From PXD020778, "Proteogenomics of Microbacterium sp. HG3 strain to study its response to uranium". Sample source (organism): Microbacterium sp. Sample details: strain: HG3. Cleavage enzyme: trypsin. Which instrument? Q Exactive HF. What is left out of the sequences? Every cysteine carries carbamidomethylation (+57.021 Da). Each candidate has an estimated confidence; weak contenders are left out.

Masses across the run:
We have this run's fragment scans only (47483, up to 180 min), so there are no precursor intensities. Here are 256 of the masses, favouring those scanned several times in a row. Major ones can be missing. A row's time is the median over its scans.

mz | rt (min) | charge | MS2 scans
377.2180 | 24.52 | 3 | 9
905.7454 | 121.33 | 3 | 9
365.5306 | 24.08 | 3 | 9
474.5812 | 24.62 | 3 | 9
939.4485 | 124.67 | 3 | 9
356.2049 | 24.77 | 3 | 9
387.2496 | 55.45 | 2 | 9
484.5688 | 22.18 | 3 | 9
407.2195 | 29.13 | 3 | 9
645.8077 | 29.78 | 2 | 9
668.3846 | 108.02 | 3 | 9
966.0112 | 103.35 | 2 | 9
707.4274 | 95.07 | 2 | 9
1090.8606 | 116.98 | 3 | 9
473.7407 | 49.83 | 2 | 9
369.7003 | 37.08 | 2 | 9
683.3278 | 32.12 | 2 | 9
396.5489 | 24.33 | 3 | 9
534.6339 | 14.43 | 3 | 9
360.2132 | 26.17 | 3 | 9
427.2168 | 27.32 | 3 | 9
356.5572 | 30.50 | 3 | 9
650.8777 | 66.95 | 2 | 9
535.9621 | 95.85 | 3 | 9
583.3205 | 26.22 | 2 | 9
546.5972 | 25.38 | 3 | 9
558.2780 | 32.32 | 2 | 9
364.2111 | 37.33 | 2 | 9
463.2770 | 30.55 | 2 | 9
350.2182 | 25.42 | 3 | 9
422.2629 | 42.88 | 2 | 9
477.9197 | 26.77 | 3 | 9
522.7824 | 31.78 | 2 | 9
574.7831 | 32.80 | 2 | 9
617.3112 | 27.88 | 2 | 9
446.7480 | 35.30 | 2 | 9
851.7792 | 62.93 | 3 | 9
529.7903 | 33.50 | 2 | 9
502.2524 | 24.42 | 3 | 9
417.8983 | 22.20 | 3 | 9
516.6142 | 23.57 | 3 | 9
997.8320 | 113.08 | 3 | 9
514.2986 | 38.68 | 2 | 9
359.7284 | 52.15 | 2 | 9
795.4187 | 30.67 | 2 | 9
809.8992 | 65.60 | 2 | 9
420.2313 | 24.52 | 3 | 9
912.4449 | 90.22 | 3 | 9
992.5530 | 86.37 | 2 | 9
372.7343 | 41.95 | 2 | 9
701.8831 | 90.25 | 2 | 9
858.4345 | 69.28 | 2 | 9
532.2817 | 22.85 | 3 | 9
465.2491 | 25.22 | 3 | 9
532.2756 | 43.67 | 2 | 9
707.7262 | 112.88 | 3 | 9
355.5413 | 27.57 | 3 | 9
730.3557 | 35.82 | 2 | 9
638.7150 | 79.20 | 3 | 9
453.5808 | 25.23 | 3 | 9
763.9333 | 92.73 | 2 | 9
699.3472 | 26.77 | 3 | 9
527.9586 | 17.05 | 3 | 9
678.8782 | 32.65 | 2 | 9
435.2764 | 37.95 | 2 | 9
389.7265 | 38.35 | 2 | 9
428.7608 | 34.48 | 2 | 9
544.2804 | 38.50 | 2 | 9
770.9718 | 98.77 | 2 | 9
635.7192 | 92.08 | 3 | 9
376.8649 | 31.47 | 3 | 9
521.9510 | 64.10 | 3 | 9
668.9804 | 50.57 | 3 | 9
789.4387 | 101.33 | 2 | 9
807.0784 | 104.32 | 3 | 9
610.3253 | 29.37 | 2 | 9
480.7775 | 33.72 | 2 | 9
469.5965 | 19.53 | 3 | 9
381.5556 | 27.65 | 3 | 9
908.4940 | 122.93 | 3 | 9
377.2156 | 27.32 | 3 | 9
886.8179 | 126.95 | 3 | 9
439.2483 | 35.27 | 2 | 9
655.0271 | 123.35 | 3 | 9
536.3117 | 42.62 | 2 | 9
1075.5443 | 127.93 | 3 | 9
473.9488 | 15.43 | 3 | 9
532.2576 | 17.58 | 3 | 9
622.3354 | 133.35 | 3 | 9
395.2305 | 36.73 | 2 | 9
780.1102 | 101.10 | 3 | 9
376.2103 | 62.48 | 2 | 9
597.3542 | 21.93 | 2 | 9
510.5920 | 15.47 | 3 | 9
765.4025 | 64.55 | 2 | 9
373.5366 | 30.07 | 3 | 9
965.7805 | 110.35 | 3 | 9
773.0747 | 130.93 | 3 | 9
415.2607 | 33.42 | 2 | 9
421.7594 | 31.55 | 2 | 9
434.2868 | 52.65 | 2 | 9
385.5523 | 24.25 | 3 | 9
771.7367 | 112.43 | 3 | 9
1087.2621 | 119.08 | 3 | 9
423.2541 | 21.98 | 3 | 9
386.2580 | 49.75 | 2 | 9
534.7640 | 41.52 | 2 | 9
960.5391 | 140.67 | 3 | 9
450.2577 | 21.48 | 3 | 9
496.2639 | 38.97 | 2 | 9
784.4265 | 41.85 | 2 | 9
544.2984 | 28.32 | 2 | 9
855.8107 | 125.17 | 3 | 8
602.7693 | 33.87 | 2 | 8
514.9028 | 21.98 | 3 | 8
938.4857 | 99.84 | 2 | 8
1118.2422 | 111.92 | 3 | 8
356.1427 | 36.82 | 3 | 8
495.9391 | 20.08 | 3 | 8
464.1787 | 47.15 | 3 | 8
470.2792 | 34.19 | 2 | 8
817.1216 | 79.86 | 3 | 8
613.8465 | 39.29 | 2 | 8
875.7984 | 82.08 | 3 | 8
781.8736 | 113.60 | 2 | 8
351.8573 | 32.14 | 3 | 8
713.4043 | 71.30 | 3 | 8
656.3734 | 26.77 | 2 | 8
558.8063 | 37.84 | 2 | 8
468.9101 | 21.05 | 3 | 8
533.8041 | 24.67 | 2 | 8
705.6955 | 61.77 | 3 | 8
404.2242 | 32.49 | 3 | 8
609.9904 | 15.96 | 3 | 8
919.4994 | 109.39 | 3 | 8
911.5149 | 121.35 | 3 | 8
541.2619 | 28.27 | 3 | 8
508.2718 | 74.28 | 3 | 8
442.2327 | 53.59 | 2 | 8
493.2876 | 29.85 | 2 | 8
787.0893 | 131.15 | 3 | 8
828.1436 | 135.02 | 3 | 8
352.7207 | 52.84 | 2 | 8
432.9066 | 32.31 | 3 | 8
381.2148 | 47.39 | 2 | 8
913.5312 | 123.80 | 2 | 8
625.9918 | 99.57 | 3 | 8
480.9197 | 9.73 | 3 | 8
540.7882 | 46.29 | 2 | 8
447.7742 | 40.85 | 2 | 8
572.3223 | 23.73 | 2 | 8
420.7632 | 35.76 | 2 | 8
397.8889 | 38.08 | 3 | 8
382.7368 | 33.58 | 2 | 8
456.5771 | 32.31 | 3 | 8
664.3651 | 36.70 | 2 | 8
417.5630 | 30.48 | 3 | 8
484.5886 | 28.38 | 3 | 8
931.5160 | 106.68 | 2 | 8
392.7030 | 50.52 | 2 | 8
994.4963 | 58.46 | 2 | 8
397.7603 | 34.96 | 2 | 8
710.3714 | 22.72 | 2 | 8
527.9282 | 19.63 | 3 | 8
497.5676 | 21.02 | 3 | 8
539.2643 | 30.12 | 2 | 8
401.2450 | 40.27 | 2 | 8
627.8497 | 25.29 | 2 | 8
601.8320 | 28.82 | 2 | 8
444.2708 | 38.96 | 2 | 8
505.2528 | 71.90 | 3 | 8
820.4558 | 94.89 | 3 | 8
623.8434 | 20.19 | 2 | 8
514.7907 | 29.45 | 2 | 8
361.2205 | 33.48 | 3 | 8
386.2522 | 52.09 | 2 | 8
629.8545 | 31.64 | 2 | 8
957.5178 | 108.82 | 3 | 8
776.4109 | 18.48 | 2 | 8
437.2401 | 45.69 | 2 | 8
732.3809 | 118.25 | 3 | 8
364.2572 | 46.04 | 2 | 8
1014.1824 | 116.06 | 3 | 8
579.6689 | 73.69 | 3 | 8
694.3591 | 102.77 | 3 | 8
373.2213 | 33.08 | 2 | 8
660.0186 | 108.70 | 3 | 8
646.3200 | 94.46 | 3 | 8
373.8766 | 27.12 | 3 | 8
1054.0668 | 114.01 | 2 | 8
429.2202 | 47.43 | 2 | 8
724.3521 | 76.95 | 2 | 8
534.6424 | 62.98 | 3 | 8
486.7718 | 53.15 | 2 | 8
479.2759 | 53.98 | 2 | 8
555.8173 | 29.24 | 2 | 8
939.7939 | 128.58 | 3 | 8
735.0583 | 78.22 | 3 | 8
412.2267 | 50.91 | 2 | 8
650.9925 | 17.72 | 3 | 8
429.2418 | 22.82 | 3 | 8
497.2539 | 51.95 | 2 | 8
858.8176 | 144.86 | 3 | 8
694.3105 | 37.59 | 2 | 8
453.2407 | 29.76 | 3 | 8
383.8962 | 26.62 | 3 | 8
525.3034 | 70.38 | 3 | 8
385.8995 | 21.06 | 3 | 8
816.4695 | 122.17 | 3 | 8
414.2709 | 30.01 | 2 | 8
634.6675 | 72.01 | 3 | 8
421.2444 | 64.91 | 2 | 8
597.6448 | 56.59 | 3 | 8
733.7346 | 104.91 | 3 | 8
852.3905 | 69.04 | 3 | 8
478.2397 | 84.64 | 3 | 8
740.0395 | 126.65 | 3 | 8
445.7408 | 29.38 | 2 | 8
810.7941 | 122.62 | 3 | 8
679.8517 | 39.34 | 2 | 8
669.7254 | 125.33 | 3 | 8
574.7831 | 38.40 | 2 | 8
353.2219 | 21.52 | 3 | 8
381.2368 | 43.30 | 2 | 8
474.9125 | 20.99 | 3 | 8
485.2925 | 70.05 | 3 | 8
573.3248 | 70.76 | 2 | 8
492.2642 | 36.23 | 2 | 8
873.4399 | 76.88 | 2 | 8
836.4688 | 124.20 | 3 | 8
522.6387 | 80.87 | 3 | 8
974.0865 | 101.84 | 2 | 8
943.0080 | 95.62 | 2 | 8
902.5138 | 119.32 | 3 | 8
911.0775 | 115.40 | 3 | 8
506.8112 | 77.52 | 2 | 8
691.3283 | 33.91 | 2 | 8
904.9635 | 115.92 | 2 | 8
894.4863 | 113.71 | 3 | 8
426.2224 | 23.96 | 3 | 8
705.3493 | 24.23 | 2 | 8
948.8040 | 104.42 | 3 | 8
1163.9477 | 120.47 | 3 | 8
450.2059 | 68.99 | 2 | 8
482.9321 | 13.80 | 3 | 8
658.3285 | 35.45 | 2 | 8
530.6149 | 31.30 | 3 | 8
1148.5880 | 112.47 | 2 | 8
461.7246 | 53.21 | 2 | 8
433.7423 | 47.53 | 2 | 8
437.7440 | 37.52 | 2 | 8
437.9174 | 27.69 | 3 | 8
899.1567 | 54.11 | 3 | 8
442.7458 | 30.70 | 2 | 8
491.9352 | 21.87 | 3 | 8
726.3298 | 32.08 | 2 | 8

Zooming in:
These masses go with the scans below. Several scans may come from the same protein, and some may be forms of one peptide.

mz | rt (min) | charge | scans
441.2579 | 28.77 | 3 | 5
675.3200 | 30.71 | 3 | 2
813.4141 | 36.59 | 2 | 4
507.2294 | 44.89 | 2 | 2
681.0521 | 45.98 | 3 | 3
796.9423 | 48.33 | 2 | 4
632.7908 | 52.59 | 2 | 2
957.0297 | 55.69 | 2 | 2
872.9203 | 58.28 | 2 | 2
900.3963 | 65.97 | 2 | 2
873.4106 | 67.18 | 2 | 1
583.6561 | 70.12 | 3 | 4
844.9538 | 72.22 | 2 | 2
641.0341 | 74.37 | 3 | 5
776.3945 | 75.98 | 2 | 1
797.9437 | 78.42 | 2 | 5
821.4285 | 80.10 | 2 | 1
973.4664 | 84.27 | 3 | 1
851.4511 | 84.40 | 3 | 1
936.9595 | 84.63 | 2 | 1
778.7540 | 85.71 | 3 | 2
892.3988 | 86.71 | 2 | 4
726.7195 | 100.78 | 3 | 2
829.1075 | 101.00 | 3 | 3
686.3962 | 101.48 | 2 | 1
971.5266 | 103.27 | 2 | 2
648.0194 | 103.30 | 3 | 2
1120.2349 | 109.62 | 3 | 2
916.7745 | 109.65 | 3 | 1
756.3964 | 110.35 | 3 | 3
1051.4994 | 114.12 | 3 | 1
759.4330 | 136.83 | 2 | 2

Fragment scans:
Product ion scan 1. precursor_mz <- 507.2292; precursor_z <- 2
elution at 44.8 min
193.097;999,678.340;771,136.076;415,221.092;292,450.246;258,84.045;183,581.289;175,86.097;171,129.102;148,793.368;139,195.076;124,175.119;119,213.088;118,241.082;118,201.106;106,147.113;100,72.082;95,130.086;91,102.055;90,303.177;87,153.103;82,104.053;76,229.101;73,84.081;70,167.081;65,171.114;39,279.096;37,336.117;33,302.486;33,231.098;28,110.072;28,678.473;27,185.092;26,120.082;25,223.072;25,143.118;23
What it could be:
* GYDPMFGAR: 99%
Ion assignments:
- 104.053: imm(M)
- 120.082: imm(F)
- 136.076: imm(Y)
- 175.119: y1
- 185.092: internal DP-CO
- 193.097: a2
- 201.106: internal PM-CO
- 213.088: internal DP
- 221.092: b2
- 229.101: internal PM
- 279.096: internal YD
- 303.177: y3
- 336.117: b3
- 450.246: y4
- 581.289: y5
- 678.340: y6
- 793.368: y7

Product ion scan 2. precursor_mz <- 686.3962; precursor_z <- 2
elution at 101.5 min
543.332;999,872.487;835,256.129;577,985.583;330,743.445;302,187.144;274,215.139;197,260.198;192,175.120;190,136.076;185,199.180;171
What it could be:
* ATTLIESLPWLK: 90%
Ion assignments:
- 187.144: internal TL-CO
- 215.139: internal TL
- 256.129: b3-H2O
- 260.198: y2
- 543.332: y4
- 743.445: y6
- 872.487: y7
- 985.583: y8

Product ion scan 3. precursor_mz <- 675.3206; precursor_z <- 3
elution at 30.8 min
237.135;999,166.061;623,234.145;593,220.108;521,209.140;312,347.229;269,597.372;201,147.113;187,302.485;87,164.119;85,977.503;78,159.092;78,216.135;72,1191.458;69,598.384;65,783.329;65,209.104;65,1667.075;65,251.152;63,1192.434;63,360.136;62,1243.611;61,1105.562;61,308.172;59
What it could be:
* VHAQCWHETYDHLISK: 90%
Ion assignments:
- 147.113: y1
- 159.092: imm(W)
- 209.104: internal HA
- 209.140: a2
- 216.135: y2-H2O
- 234.145: y2
- 237.135: b2
- 251.152: internal HL
- 308.172: b3
- 347.229: y3
- 360.136: internal AQC
- 597.372: y5
- 1105.562: y9

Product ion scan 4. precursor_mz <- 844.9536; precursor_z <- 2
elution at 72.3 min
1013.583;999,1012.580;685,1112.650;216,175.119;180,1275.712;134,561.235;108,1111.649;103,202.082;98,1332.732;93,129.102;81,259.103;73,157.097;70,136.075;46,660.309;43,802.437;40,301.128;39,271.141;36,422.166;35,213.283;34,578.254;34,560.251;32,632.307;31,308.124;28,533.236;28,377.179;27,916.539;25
What it could be:
* GVNSGYVPLGGVVISDR: 90%
Ion assignments:
- 129.102: a2
- 136.075: imm(Y)
- 157.097: b2
- 175.119: y1
- 202.082: internal NS
- 259.103: internal NSG
- 271.141: b3
- 308.124: internal SGY
- 377.179: y3
- 422.166: internal NSGY
- 560.251: b6-H2O
- 561.235: b6-NH3
- 578.254: b6
- 802.437: y8
- 1012.580: y10
- 1111.649: y11

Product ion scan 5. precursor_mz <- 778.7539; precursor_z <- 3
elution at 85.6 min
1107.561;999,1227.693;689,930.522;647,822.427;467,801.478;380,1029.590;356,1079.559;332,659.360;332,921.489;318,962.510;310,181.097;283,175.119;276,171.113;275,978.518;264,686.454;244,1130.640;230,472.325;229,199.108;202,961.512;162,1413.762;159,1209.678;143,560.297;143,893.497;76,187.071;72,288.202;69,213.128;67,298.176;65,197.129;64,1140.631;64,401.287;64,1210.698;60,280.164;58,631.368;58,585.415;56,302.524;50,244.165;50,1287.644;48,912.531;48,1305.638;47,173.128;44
What it could be:
* RFQQVYVGEPTVEDTIAILR: 99%
Ion assignments:
- 171.113: internal PT-CO
- 175.119: y1
- 181.097: internal PT-H2O
- 187.071: internal GE
- 199.108: internal PT
- 280.164: internal PTV-H2O
- 288.202: y2
- 298.176: internal PTV
- 401.287: y3
- 472.325: y4
- 560.297: b4
- 585.415: y5
- 631.368: a5
- 659.360: b5
- 686.454: y6
- 801.478: y7
- 822.427: b6
- 893.497: a7
- 912.531: y8-H2O
- 921.489: b7
- 930.522: y8
- 978.518: b8
- 1029.590: y9
- 1079.559: a9
- 1107.561: b9
- 1130.640: y10
- 1209.678: y11-H2O
- 1227.693: y11
- 1287.644: b11-H2O
- 1305.638: b11
- 1413.762: y13

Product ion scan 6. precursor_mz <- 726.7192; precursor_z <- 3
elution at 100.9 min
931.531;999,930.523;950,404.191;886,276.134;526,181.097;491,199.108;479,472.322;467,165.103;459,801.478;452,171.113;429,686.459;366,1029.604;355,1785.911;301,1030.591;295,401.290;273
Relative to scan 5, this peptide measures about 156.10 Da lighter. Shared peaks include scan 5's y3, y4, y6, y7, y8 and y9. Shifted by that mass: scan 5's b4 to 404.191 (b3 here).
What it could be:
* FQQVYVGEPTVEDTIAILR: 90%
Ion assignments:
- 171.113: internal PT-CO
- 181.097: internal PT-H2O
- 199.108: internal PT
- 276.134: b2
- 401.290: y3
- 404.191: b3
- 472.322: y4
- 686.459: y6
- 801.478: y7
- 930.523: y8
- 931.531: y8 iso1
- 1029.604: y9

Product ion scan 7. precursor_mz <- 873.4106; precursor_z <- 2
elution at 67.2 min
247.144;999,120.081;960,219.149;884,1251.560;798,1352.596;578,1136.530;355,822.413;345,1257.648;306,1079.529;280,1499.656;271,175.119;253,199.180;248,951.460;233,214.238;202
What it could be:
* VFFTN[Deamidated]GGAEANEYAVR: 99%
Ion assignments:
- 120.081: imm(F)
- 175.119: y1
- 219.149: a2
- 247.144: b2
- 822.413: y7
- 951.460: y8
- 1079.529: y10
- 1136.530: y11
- 1251.560: y12
- 1352.596: y13
- 1499.656: y14

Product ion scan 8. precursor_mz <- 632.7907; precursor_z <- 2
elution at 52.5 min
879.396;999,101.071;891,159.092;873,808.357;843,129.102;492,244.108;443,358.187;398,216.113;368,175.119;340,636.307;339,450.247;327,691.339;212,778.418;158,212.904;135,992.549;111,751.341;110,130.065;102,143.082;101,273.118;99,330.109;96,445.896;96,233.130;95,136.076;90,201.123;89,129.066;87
What it could be:
* AAGWAGDADAFGR: 99%
Ion assignments:
- 101.071: internal AG-CO
- 129.066: internal AG
- 143.082: b2
- 159.092: imm(W)
- 175.119: y1
- 216.113: internal GW-CO
- 244.108: internal GW
- 450.247: y4
- 636.307: y6
- 751.341: y7
- 808.357: y8
- 879.396: y9

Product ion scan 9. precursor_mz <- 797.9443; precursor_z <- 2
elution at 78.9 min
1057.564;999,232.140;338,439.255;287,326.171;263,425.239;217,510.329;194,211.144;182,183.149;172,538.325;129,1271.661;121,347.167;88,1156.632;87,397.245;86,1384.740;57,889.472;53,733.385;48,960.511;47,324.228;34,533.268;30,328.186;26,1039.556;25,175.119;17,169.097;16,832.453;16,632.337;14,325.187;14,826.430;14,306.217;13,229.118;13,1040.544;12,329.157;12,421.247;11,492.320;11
What it could be:
* LPIDVPAGVTVSVDGR: 99%
Ion assignments:
- 169.097: internal PA
- 175.119: y1
- 183.149: a2
- 211.144: b2
- 229.118: internal ID
- 232.140: y2
- 306.217: b3-H2O
- 324.228: b3
- 325.187: internal VPAG
- 326.171: internal PID
- 328.186: internal IDV
- 329.157: y3-H2O
- 347.167: y3
- 421.247: b4-H2O
- 425.239: internal PIDV
- 439.255: b4
- 510.329: a5
- 533.268: y5
- 538.325: b5
- 632.337: y6
- 733.385: y7
- 832.453: y8
- 889.472: y9
- 960.511: y10
- 1039.556: y11-H2O
- 1040.544: y11-NH3
- 1057.564: y11
- 1156.632: y12
- 1271.661: y13
- 1384.740: y14

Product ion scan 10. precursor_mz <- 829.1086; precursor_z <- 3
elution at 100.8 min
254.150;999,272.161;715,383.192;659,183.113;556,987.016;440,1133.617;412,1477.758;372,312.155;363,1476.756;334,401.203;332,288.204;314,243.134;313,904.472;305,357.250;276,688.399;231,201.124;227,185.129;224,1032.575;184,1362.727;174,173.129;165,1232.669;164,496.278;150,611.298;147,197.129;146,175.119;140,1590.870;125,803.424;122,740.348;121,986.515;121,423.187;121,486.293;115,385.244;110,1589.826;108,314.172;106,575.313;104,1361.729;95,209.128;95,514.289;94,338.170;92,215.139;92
What it could be:
* LSALEPVDAIDEVTKTDLSAELR: 99%
Ion assignments:
- 173.129: a2
- 175.119: y1
- 183.113: b2-H2O
- 185.129: internal AL
- 197.129: internal PV
- 201.124: b2
- 209.128: y3(2+)
- 215.139: internal LE-CO
- 243.134: internal LE
- 254.150: b3-H2O
- 272.161: b3
- 288.204: y2
- 312.155: internal PVD
- 314.172: internal ALE
- 357.250: a4
- 383.192: internal PVDA
- 385.244: b4
- 401.203: internal SALE
- 486.293: a5
- 496.278: b5-H2O
- 514.289: b5
- 575.313: y5
- 688.399: y6
- 803.424: y7
- 904.472: y8
- 986.515: y18(2+)
- 1032.575: y9
- 1133.617: y10
- 1232.669: y11
- 1361.729: y12
- 1476.756: y13
- 1477.758: y13 iso1
- 1589.826: y14

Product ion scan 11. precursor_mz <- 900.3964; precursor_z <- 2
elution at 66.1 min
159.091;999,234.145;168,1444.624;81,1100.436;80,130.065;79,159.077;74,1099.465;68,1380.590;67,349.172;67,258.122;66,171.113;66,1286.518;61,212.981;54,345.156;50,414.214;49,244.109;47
What it could be:
* VAWGTSVDDM[Oxidation]IEMDSK: 60%
* VAWGTSVDDMIEM[Oxidation]DSK: 30%
Too few site-determining ions to place the modification firmly.
Ion assignments (first sequence):
- 159.077: internal GT
- 159.091: imm(W)
- 171.113: b2
- 234.145: y2
- 244.109: internal WG
- 258.122: internal AW
- 345.156: internal WGT
- 349.172: y3
- 414.214: b4

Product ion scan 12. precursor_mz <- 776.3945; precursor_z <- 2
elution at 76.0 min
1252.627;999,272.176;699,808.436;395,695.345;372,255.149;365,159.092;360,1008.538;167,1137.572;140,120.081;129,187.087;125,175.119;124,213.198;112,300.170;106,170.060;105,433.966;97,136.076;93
What it could be:
* WIDETVLSNGVYR: 99%
Ion assignments:
- 136.076: imm(Y)
- 159.092: imm(W)
- 175.119: y1
- 272.176: a2
- 300.170: b2
- 695.345: y6
- 808.436: y7
- 1008.538: y9
- 1137.572: y10
- 1252.627: y11

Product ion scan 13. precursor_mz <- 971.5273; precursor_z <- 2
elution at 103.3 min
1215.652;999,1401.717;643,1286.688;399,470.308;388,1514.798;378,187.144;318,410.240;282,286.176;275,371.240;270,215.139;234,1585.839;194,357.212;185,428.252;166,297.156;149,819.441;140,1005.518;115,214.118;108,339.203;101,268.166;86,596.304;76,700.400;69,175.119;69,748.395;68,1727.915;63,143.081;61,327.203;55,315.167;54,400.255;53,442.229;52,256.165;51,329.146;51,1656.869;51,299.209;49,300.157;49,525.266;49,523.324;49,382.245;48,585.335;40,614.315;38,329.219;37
What it could be:
* TIAAAIDAPLWAYDVPVR: 99%
Ion assignments:
- 143.081: internal AA
- 175.119: y1
- 187.144: a2
- 214.118: internal AAA
- 215.139: b2
- 256.165: internal IAA
- 268.166: b3-H2O
- 286.176: b3
- 300.157: internal AID
- 327.203: internal IAAA
- 329.219: a4
- 339.203: b4-H2O
- 357.212: b4
- 371.240: y3
- 400.255: a5
- 410.240: b5-H2O
- 428.252: b5
- 470.308: y4
- 523.324: b6-H2O
- 585.335: y5
- 748.395: y6
- 819.441: y7
- 1005.518: y8
- 1215.652: y10
- 1286.688: y11
- 1401.717: y12
- 1514.798: y13
- 1585.839: y14
- 1656.869: y15
- 1727.915: y16

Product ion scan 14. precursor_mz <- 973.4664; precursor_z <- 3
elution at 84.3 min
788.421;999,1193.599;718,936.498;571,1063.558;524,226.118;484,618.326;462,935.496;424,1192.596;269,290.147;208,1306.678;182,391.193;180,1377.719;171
What it could be:
* TTPQTGNQNQEQQSALEQFGINLTDR: 90%
Ion assignments:
- 226.118: internal PQ
- 290.147: y2
- 391.193: y3
- 618.326: y5
- 788.421: y7
- 935.496: y8
- 1063.558: y9
- 1192.596: y10

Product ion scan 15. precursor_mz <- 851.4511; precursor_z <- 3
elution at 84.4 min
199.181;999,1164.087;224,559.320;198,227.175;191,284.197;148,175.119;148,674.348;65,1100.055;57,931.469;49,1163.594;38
What it could be:
* LIGATTLNEYREFIEKDAALER: 90%
Ion assignments:
- 175.119: y1
- 199.181: a2
- 227.175: b2
- 284.197: b3
- 559.320: y5
- 674.348: y6
- 1163.594: y20(2+)

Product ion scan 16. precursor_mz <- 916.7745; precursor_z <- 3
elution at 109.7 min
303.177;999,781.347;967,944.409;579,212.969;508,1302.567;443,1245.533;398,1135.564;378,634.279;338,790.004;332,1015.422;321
What it could be:
* LVDEGVSGLFALGSTGETAYFTDDQR: 60%
Ion assignments:
- 303.177: y2
- 634.279: y5
- 781.347: y6
- 944.409: y7
- 1245.533: y10
- 1302.567: y11

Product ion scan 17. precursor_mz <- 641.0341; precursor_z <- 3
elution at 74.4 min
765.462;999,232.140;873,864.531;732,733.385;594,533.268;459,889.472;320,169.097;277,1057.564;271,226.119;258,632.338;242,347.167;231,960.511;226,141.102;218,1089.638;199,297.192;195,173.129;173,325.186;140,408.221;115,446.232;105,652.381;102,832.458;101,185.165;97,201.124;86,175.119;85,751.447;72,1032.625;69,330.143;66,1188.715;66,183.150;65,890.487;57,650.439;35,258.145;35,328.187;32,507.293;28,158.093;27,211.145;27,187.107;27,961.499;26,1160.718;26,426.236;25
Relative to scan 9, the neutral mass is about 326.21 Da heavier. Shared peaks include that scan's y3, y5, y6, y7, y8, y9, y10 and y11. Moved by the same mass: scan 9's b3 to 650.439 (b6 here), b4 to 765.462 (b7 here), b5 to 864.531 (b8 here).
What it could be:
* IGRLPIDVPAGVTVSVDGR: 99%
Ion assignments:
- 141.102: internal PA-CO
- 158.093: y1-NH3
- 169.097: internal PA
- 173.129: internal VT-CO
- 175.119: y1
- 183.150: internal LP-CO
- 187.107: internal VS
- 201.124: internal VT
- 211.145: internal LP
- 226.119: internal PAG
- 232.140: y2
- 258.145: internal GVT
- 325.186: internal VPAG
- 328.187: internal IDV
- 330.143: y3-NH3
- 347.167: y3
- 408.221: y8-NH3(2+)
- 426.236: internal PAGVT
- 446.232: y4
- 533.268: y5
- 632.338: y6
- 650.439: b6
- 733.385: y7
- 765.462: b7
- 832.458: y8
- 864.531: b8
- 889.472: y9
- 960.511: y10
- 1032.625: b10
- 1057.564: y11
- 1089.638: b11
- 1160.718: a12
- 1188.715: b12

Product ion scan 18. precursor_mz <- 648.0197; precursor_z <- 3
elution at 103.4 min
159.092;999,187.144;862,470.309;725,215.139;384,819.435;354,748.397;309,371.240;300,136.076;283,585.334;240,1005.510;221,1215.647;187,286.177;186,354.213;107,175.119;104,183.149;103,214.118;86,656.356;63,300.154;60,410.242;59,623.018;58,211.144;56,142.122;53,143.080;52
Same neutral mass as scan 13, at another charge and at about the same time. Shared peaks include scan 13's y1, y3, y4, y5, y6, y7, y8 and y10.
What it could be:
* TIAAAIDAPLWAYDVPVR: 99%
Ion assignments:
- 136.076: imm(Y)
- 143.080: internal AA
- 159.092: imm(W)
- 175.119: y1
- 183.149: internal PL-CO
- 187.144: a2
- 211.144: internal PL
- 214.118: internal AAA
- 215.139: b2
- 286.177: b3
- 300.154: internal AID
- 354.213: y3-NH3
- 371.240: y3
- 410.242: b5-H2O
- 470.309: y4
- 585.334: y5
- 656.356: b7
- 748.397: y6
- 819.435: y7
- 1005.510: y8
- 1215.647: y10

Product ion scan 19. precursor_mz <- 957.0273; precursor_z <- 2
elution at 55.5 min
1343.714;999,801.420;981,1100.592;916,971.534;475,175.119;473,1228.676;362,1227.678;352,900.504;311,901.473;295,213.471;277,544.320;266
What it could be:
* LTVSGIDKQAVGEAAANIR: 90%
Ion assignments:
- 175.119: y1
- 544.320: y5
- 801.420: y8
- 971.534: y10
- 1227.678: y12
- 1228.676: y12 iso1

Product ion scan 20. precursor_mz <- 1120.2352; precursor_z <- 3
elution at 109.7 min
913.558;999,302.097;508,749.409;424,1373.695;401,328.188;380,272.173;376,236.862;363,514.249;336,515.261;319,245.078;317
What it could be:
* LVDEGVSGLFALGSTGETAYFTDDQRVELLR: 60%
Ion assignments:
- 245.078: internal DE
- 302.097: internal DEG
- 328.188: b3
- 514.249: b5
- 913.558: y7
- 1373.695: y25(2+)

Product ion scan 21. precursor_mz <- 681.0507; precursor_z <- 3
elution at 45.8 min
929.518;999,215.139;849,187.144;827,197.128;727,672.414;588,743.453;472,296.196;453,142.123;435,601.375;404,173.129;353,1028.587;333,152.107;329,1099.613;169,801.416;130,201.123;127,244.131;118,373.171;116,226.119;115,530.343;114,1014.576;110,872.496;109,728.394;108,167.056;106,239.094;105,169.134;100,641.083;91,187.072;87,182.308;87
Relative to scan 19, this peptide measures about 128.09 Da heavier. Shifted by that mass: that scan's y5 to 672.414 (y6 here), y8 to 929.518 (y9 here), y10 to 1099.613 (y11 here).
What it could be:
* LTVSGIDKQAVGEAAANIRK: 90%
Ion assignments:
- 173.129: internal TV-CO
- 187.072: internal GE
- 187.144: a2
- 197.128: b2-H2O
- 201.123: internal TV
- 215.139: b2
- 244.131: internal DK
- 296.196: b3-H2O
- 373.171: internal SGID
- 530.343: y4
- 601.375: y5
- 672.414: y6
- 743.453: y7
- 872.496: y8
- 929.518: y9
- 1028.587: y10
- 1099.613: y11

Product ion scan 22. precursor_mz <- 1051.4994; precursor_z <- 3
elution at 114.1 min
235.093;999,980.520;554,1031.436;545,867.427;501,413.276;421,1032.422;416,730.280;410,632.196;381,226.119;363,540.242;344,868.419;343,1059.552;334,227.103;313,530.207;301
What it could be:
* VIVTPPPGLFEELPESTDAEPQAGADADASE: 60%
Ion assignments:
- 235.093: y2
- 413.276: b4
- 530.207: internal PESTD
- 540.242: internal PQAGAD
- 1031.436: y11

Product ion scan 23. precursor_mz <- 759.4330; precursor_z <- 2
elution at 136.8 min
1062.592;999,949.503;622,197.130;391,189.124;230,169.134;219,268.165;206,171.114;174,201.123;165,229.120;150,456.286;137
What it could be:
* DILDELHLLPVAVA: 90%
Ion assignments:
- 169.134: internal PV-CO
- 171.114: y2-H2O
- 189.124: y2
- 197.130: internal PV
- 201.123: a2
- 229.120: b2
- 268.165: internal PVA
- 456.286: y5
- 949.503: b8
- 1062.592: b9

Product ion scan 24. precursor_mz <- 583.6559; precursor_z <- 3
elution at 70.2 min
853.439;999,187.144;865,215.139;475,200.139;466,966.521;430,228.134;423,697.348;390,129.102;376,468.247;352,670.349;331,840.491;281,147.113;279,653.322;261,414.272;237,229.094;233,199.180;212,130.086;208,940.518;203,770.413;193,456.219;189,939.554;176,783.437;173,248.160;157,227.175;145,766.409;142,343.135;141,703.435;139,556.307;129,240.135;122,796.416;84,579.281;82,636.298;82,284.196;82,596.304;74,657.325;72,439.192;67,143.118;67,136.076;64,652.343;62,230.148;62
What it could be:
* TLINNNIIGVTQGYTK: 99%
Ion assignments:
- 129.102: y1-H2O
- 130.086: y1-NH3
- 136.076: imm(Y)
- 147.113: y1
- 187.144: a2
- 199.180: internal LI-CO
- 200.139: internal IN-CO
- 215.139: b2
- 227.175: internal LI
- 228.134: internal IN
- 229.094: internal NN
- 230.148: y2-H2O
- 248.160: y2
- 284.196: internal IIG
- 343.135: internal NNN
- 456.219: internal INNN
- 468.247: y4
- 556.307: b5
- 579.281: y5-NH3
- 596.304: y5
- 652.343: b6-H2O
- 653.322: b6-NH3
- 670.349: b6
- 697.348: y6
- 766.409: b7-NH3
- 783.437: b7
- 796.416: y7
- 853.439: y8
- 966.521: y9

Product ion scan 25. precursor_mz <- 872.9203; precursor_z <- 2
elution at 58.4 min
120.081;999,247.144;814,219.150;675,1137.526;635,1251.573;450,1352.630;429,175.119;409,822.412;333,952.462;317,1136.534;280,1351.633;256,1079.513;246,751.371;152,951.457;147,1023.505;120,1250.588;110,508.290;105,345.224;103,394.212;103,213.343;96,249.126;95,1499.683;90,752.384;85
Compared with scan 7, this peptide measures about 0.98 Da lighter. Shared peaks include scan 7's b2, y1, y7, y8, y10 and y11. Moved by the same mass: scan 7's y12 to 1250.588, y13 to 1351.633.
What it could be:
* VFFTNGGAEANEYAVR: 99%
Ion assignments:
- 120.081: imm(F)
- 175.119: y1
- 219.150: a2
- 247.144: b2
- 249.126: internal FT
- 345.224: y3
- 394.212: b3
- 508.290: y4
- 751.371: y6
- 822.412: y7
- 951.457: y8
- 1079.513: y10
- 1136.534: y11
- 1250.588: y12
- 1351.633: y13

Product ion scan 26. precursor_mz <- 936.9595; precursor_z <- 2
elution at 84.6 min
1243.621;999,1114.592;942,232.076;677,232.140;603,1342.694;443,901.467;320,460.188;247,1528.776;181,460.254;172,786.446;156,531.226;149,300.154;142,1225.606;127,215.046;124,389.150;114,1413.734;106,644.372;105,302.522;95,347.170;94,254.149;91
What it could be:
* ACLDAVEGGVDAAAIIDGR: 99%
Ion assignments:
- 232.076: b2
- 232.140: y2
- 300.154: internal LDA
- 347.170: y3
- 389.150: internal CLD
- 460.188: b4
- 460.254: y4
- 531.226: b5
- 644.372: y6
- 786.446: y8
- 901.467: y9
- 1114.592: y12
- 1225.606: y13-H2O
- 1243.621: y13
- 1342.694: y14
- 1413.734: y15
- 1528.776: y16

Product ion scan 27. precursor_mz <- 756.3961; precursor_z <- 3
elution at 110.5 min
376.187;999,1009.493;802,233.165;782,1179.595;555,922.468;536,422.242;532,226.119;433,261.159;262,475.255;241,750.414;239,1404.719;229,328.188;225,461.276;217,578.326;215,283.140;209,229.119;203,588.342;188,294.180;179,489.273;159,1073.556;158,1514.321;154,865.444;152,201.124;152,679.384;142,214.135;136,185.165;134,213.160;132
What it could be:
* LFDIVFQPQGLSGDATGVGAFK: 99%
Ion assignments:
- 185.165: internal IV-CO
- 201.124: internal LS
- 213.160: internal IV
- 226.119: internal QP
- 229.119: internal DI
- 233.165: a2
- 261.159: b2
- 283.140: internal PQG
- 294.180: y2
- 328.188: internal DIV
- 376.187: b3
- 422.242: y4
- 461.276: a4
- 475.255: internal FDIV
- 489.273: b4
- 578.326: y6
- 588.342: b5
- 679.384: y7
- 750.414: y8
- 865.444: y9
- 922.468: y10
- 1009.493: y11
- 1179.595: y13
- 1404.719: y15

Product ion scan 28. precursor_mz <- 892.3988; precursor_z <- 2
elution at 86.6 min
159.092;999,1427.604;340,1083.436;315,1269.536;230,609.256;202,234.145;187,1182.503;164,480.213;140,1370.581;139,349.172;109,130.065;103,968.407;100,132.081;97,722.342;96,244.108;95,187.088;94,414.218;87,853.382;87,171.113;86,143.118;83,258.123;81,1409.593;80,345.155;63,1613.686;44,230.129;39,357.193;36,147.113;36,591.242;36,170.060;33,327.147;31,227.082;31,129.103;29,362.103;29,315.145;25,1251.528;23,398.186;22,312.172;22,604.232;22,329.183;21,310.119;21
What it could be:
* VAWGTSVDDMIEMDSK: 99%
Ion assignments:
- 129.103: y1-H2O
- 143.118: a2
- 147.113: y1
- 159.092: imm(W)
- 171.113: b2
- 230.129: internal AW-CO
- 234.145: y2
- 244.108: internal WG
- 258.123: internal AW
- 315.145: internal AWG
- 327.147: internal WGT-H2O
- 345.155: internal WGT
- 349.172: y3
- 357.193: b3
- 362.103: internal DDM
- 414.218: b4
- 480.213: y4
- 591.242: y5-H2O
- 609.256: y5
- 722.342: y6
- 853.382: y7
- 968.407: y8
- 1083.436: y9
- 1182.503: y10
- 1251.528: y11-H2O
- 1269.536: y11
- 1370.581: y12
- 1409.593: y13-H2O
- 1427.604: y13
- 1613.686: y14

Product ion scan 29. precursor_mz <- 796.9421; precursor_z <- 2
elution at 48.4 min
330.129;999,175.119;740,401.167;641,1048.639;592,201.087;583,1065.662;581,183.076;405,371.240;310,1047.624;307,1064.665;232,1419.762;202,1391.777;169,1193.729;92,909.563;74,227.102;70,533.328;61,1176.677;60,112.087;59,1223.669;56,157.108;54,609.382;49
What it could be:
* [Acetyl]-SAEAQPEVIVRPVR: 90%
Ion assignments:
- 112.087: imm(R-NH3)
- 157.108: y1-H2O
- 175.119: y1
- 183.076: b2-H2O
- 201.087: b2
- 227.102: internal PE
- 330.129: b3
- 371.240: y3
- 401.167: b4
- 609.382: y5-NH3
- 1047.624: y9-NH3
- 1064.665: y9

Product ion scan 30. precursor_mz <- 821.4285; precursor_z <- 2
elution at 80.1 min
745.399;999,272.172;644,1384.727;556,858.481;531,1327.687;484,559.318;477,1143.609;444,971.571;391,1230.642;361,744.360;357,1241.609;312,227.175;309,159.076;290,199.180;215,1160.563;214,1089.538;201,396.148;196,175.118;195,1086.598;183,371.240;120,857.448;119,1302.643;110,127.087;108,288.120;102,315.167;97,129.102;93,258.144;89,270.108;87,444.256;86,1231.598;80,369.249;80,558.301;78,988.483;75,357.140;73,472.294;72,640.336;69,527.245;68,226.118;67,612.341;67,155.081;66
What it could be:
* TGVGPSGDLIWSTVPR: 90%
Ion assignments:
- 127.087: internal GP-CO
- 155.081: internal GP
- 159.076: b2
- 175.118: y1
- 199.180: internal LI-CO
- 227.175: internal LI
- 258.144: b3
- 272.172: y2
- 315.167: b4
- 357.140: internal PSGD
- 371.240: y3
- 472.294: y4
- 559.318: y5
- 745.399: y6
- 858.481: y7
- 971.571: y8
- 1086.598: y9
- 1143.609: y10
- 1230.642: y11
- 1327.687: y12
- 1384.727: y13

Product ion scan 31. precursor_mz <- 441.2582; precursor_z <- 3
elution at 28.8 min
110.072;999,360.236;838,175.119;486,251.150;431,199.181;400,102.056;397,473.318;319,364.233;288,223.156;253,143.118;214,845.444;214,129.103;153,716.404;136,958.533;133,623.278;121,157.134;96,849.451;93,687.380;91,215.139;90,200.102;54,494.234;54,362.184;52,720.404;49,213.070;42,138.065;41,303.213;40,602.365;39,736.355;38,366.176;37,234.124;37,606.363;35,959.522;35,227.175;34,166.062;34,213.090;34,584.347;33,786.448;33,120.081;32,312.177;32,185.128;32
What it could be:
* LLHLENELGKR: 99%
Ion assignments:
- 102.056: imm(E)
- 110.072: imm(H)
- 175.119: y1
- 199.181: a2
- 223.156: internal LH-CO
- 227.175: b2
- 251.150: internal LH
- 303.213: y2
- 360.236: y3
- 364.233: b3
- 473.318: y4
- 494.234: internal HLEN
- 584.347: y5-H2O
- 602.365: y5
- 606.363: b5
- 716.404: y6
- 720.404: b6
- 845.444: y7
- 849.451: b7
- 958.533: y8

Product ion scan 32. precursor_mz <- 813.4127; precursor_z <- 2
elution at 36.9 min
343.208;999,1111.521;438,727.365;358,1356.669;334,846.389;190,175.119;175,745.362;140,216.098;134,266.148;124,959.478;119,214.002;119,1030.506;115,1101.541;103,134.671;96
What it could be:
* ATPPASAALTSEADPAR: 99%
Ion assignments:
- 175.119: y1
- 266.148: internal PPA
- 343.208: y3
- 727.365: y15(2+)
- 745.362: y7
- 846.389: y8
- 959.478: y9
- 1030.506: y10
- 1101.541: y11
- 1356.669: y14

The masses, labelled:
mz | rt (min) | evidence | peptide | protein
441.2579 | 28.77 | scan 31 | LLHLENELGKR | AAA domain-containing protein (A0AAD3ZYJ2)
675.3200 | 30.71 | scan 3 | VHAQCWHETYDHLISK | GNAT family N-acetyltransferase (A0AAD3ZYN5)
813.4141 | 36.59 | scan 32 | ATPPASAALTSEADPAR | -
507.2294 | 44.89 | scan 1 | GYDPMFGAR | AAA domain-containing protein (A0AAD3ZYJ2)
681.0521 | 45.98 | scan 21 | LTVSGIDKQAVGEAAANIRK | rplF
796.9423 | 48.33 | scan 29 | [Acetyl]-SAEAQPEVIVRPVR | GNAT family N-acetyltransferase (A0AAD3ZYN5)
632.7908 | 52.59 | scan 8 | AAGWAGDADAFGR | -
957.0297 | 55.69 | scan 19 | LTVSGIDKQAVGEAAANIR | rplF
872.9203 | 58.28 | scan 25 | VFFTNGGAEANEYAVR | Aspartate aminotransferase family protein (A0ACD4B3J6)
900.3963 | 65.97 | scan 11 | VAWGTSVDDM[Oxidation]IEMDSK (site uncertain) | -
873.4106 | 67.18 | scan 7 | VFFTN[Deamidated]GGAEANEYAVR | Aspartate aminotransferase family protein (A0ACD4B3J6)
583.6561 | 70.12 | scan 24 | TLINNNIIGVTQGYTK | rplF
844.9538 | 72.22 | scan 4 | GVNSGYVPLGGVVISDR | Aspartate aminotransferase family protein (A0ACD4B3J6)
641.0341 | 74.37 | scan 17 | IGRLPIDVPAGVTVSVDGR | rplF
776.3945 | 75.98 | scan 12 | WIDETVLSNGVYR | -
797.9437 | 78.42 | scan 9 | LPIDVPAGVTVSVDGR | rplF
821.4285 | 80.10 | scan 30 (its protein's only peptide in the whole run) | TGVGPSGDLIWSTVPR | AI-2E family transporter (A0ACD4B3F3) (rests on one peptide)
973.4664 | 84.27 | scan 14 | TTPQTGNQNQEQQSALEQFGINLTDR | AAA domain-containing protein (A0AAD3ZYJ2)
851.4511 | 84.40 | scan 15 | LIGATTLNEYREFIEKDAALER | AAA domain-containing protein (A0AAD3ZYJ2)
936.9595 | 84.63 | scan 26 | ACLDAVEGGVDAAAIIDGR | argB
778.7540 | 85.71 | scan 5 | RFQQVYVGEPTVEDTIAILR | AAA domain-containing protein (A0AAD3ZYJ2)
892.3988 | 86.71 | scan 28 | VAWGTSVDDMIEMDSK | -
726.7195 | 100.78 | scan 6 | FQQVYVGEPTVEDTIAILR | AAA domain-containing protein (A0AAD3ZYJ2)
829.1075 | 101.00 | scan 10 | LSALEPVDAIDEVTKTDLSAELR | -
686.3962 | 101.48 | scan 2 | ATTLIESLPWLK | argB
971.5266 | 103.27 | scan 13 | TIAAAIDAPLWAYDVPVR | Dihydrodipicolinate synthase family protein (A0A4Y4B659)
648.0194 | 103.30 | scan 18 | TIAAAIDAPLWAYDVPVR | Dihydrodipicolinate synthase family protein (A0A4Y4B659)
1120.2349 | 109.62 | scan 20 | LVDEGVSGLFALGSTGETAYFTDDQRVELLR (uncertain) | Dihydrodipicolinate synthase family protein (A0A4Y4B659), if the peptide is right
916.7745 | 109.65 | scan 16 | LVDEGVSGLFALGSTGETAYFTDDQR (uncertain) | Dihydrodipicolinate synthase family protein (A0A4Y4B659), if the peptide is right
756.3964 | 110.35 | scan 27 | LFDIVFQPQGLSGDATGVGAFK | Dihydrodipicolinate synthase family protein (A0A4Y4B659)
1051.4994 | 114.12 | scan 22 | VIVTPPPGLFEELPESTDAEPQAGADADASE (uncertain) | -
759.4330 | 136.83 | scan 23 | DILDELHLLPVAVA | Dihydrodipicolinate synthase family protein (A0A4Y4B659)

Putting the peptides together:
- Scans 1, 5, 6, 14, 15 and 31: 6 peptides of AAA domain-containing protein (F6W70_00990, A0AAD3ZYJ2, Microbacterium maritypicum). These scans cover residues 2-27, 166-207, 418-428 and 664-672 of its 735 residues.
- Scans 2 and 26: 2 peptides of Acetylglutamate kinase (argB, A0ACD4B9X3, Microbacterium maritypicum). These scans cover residues 16-27 and 259-277 of its 305 residues.
- Scans 3 and 29: 2 peptides of GNAT family N-acetyltransferase (F6W70_01710, A0AAD3ZYN5, Microbacterium maritypicum). These scans cover residues 31-44 and 54-69 of its 198 residues.
- Scans 4, 7 and 25: 2 peptides of Aspartate aminotransferase family protein (NMQ05_13280, A0ACD4B3J6, Microbacterium maritypicum). These scans cover residues 122-137 and 291-307 of its 462 residues.
- Scans 9, 17, 19, 21 and 24: 5 peptides of Large ribosomal subunit protein uL6 (rplF, A0AAJ5V9Y4, Microbacterium maritypicum). These scans cover residues 4-22, 70-85 and 131-150 of its 178 residues.
- Scans 13, 18, 23 and 27: 3 peptides of Dihydrodipicolinate synthase family protein (MLI01_02780, A0A4Y4B659, Microbacterium maritypicum). These scans cover residues 129-146, 250-271 and 302-315 of its 315 residues. Scans 16 and 20 may belong here too.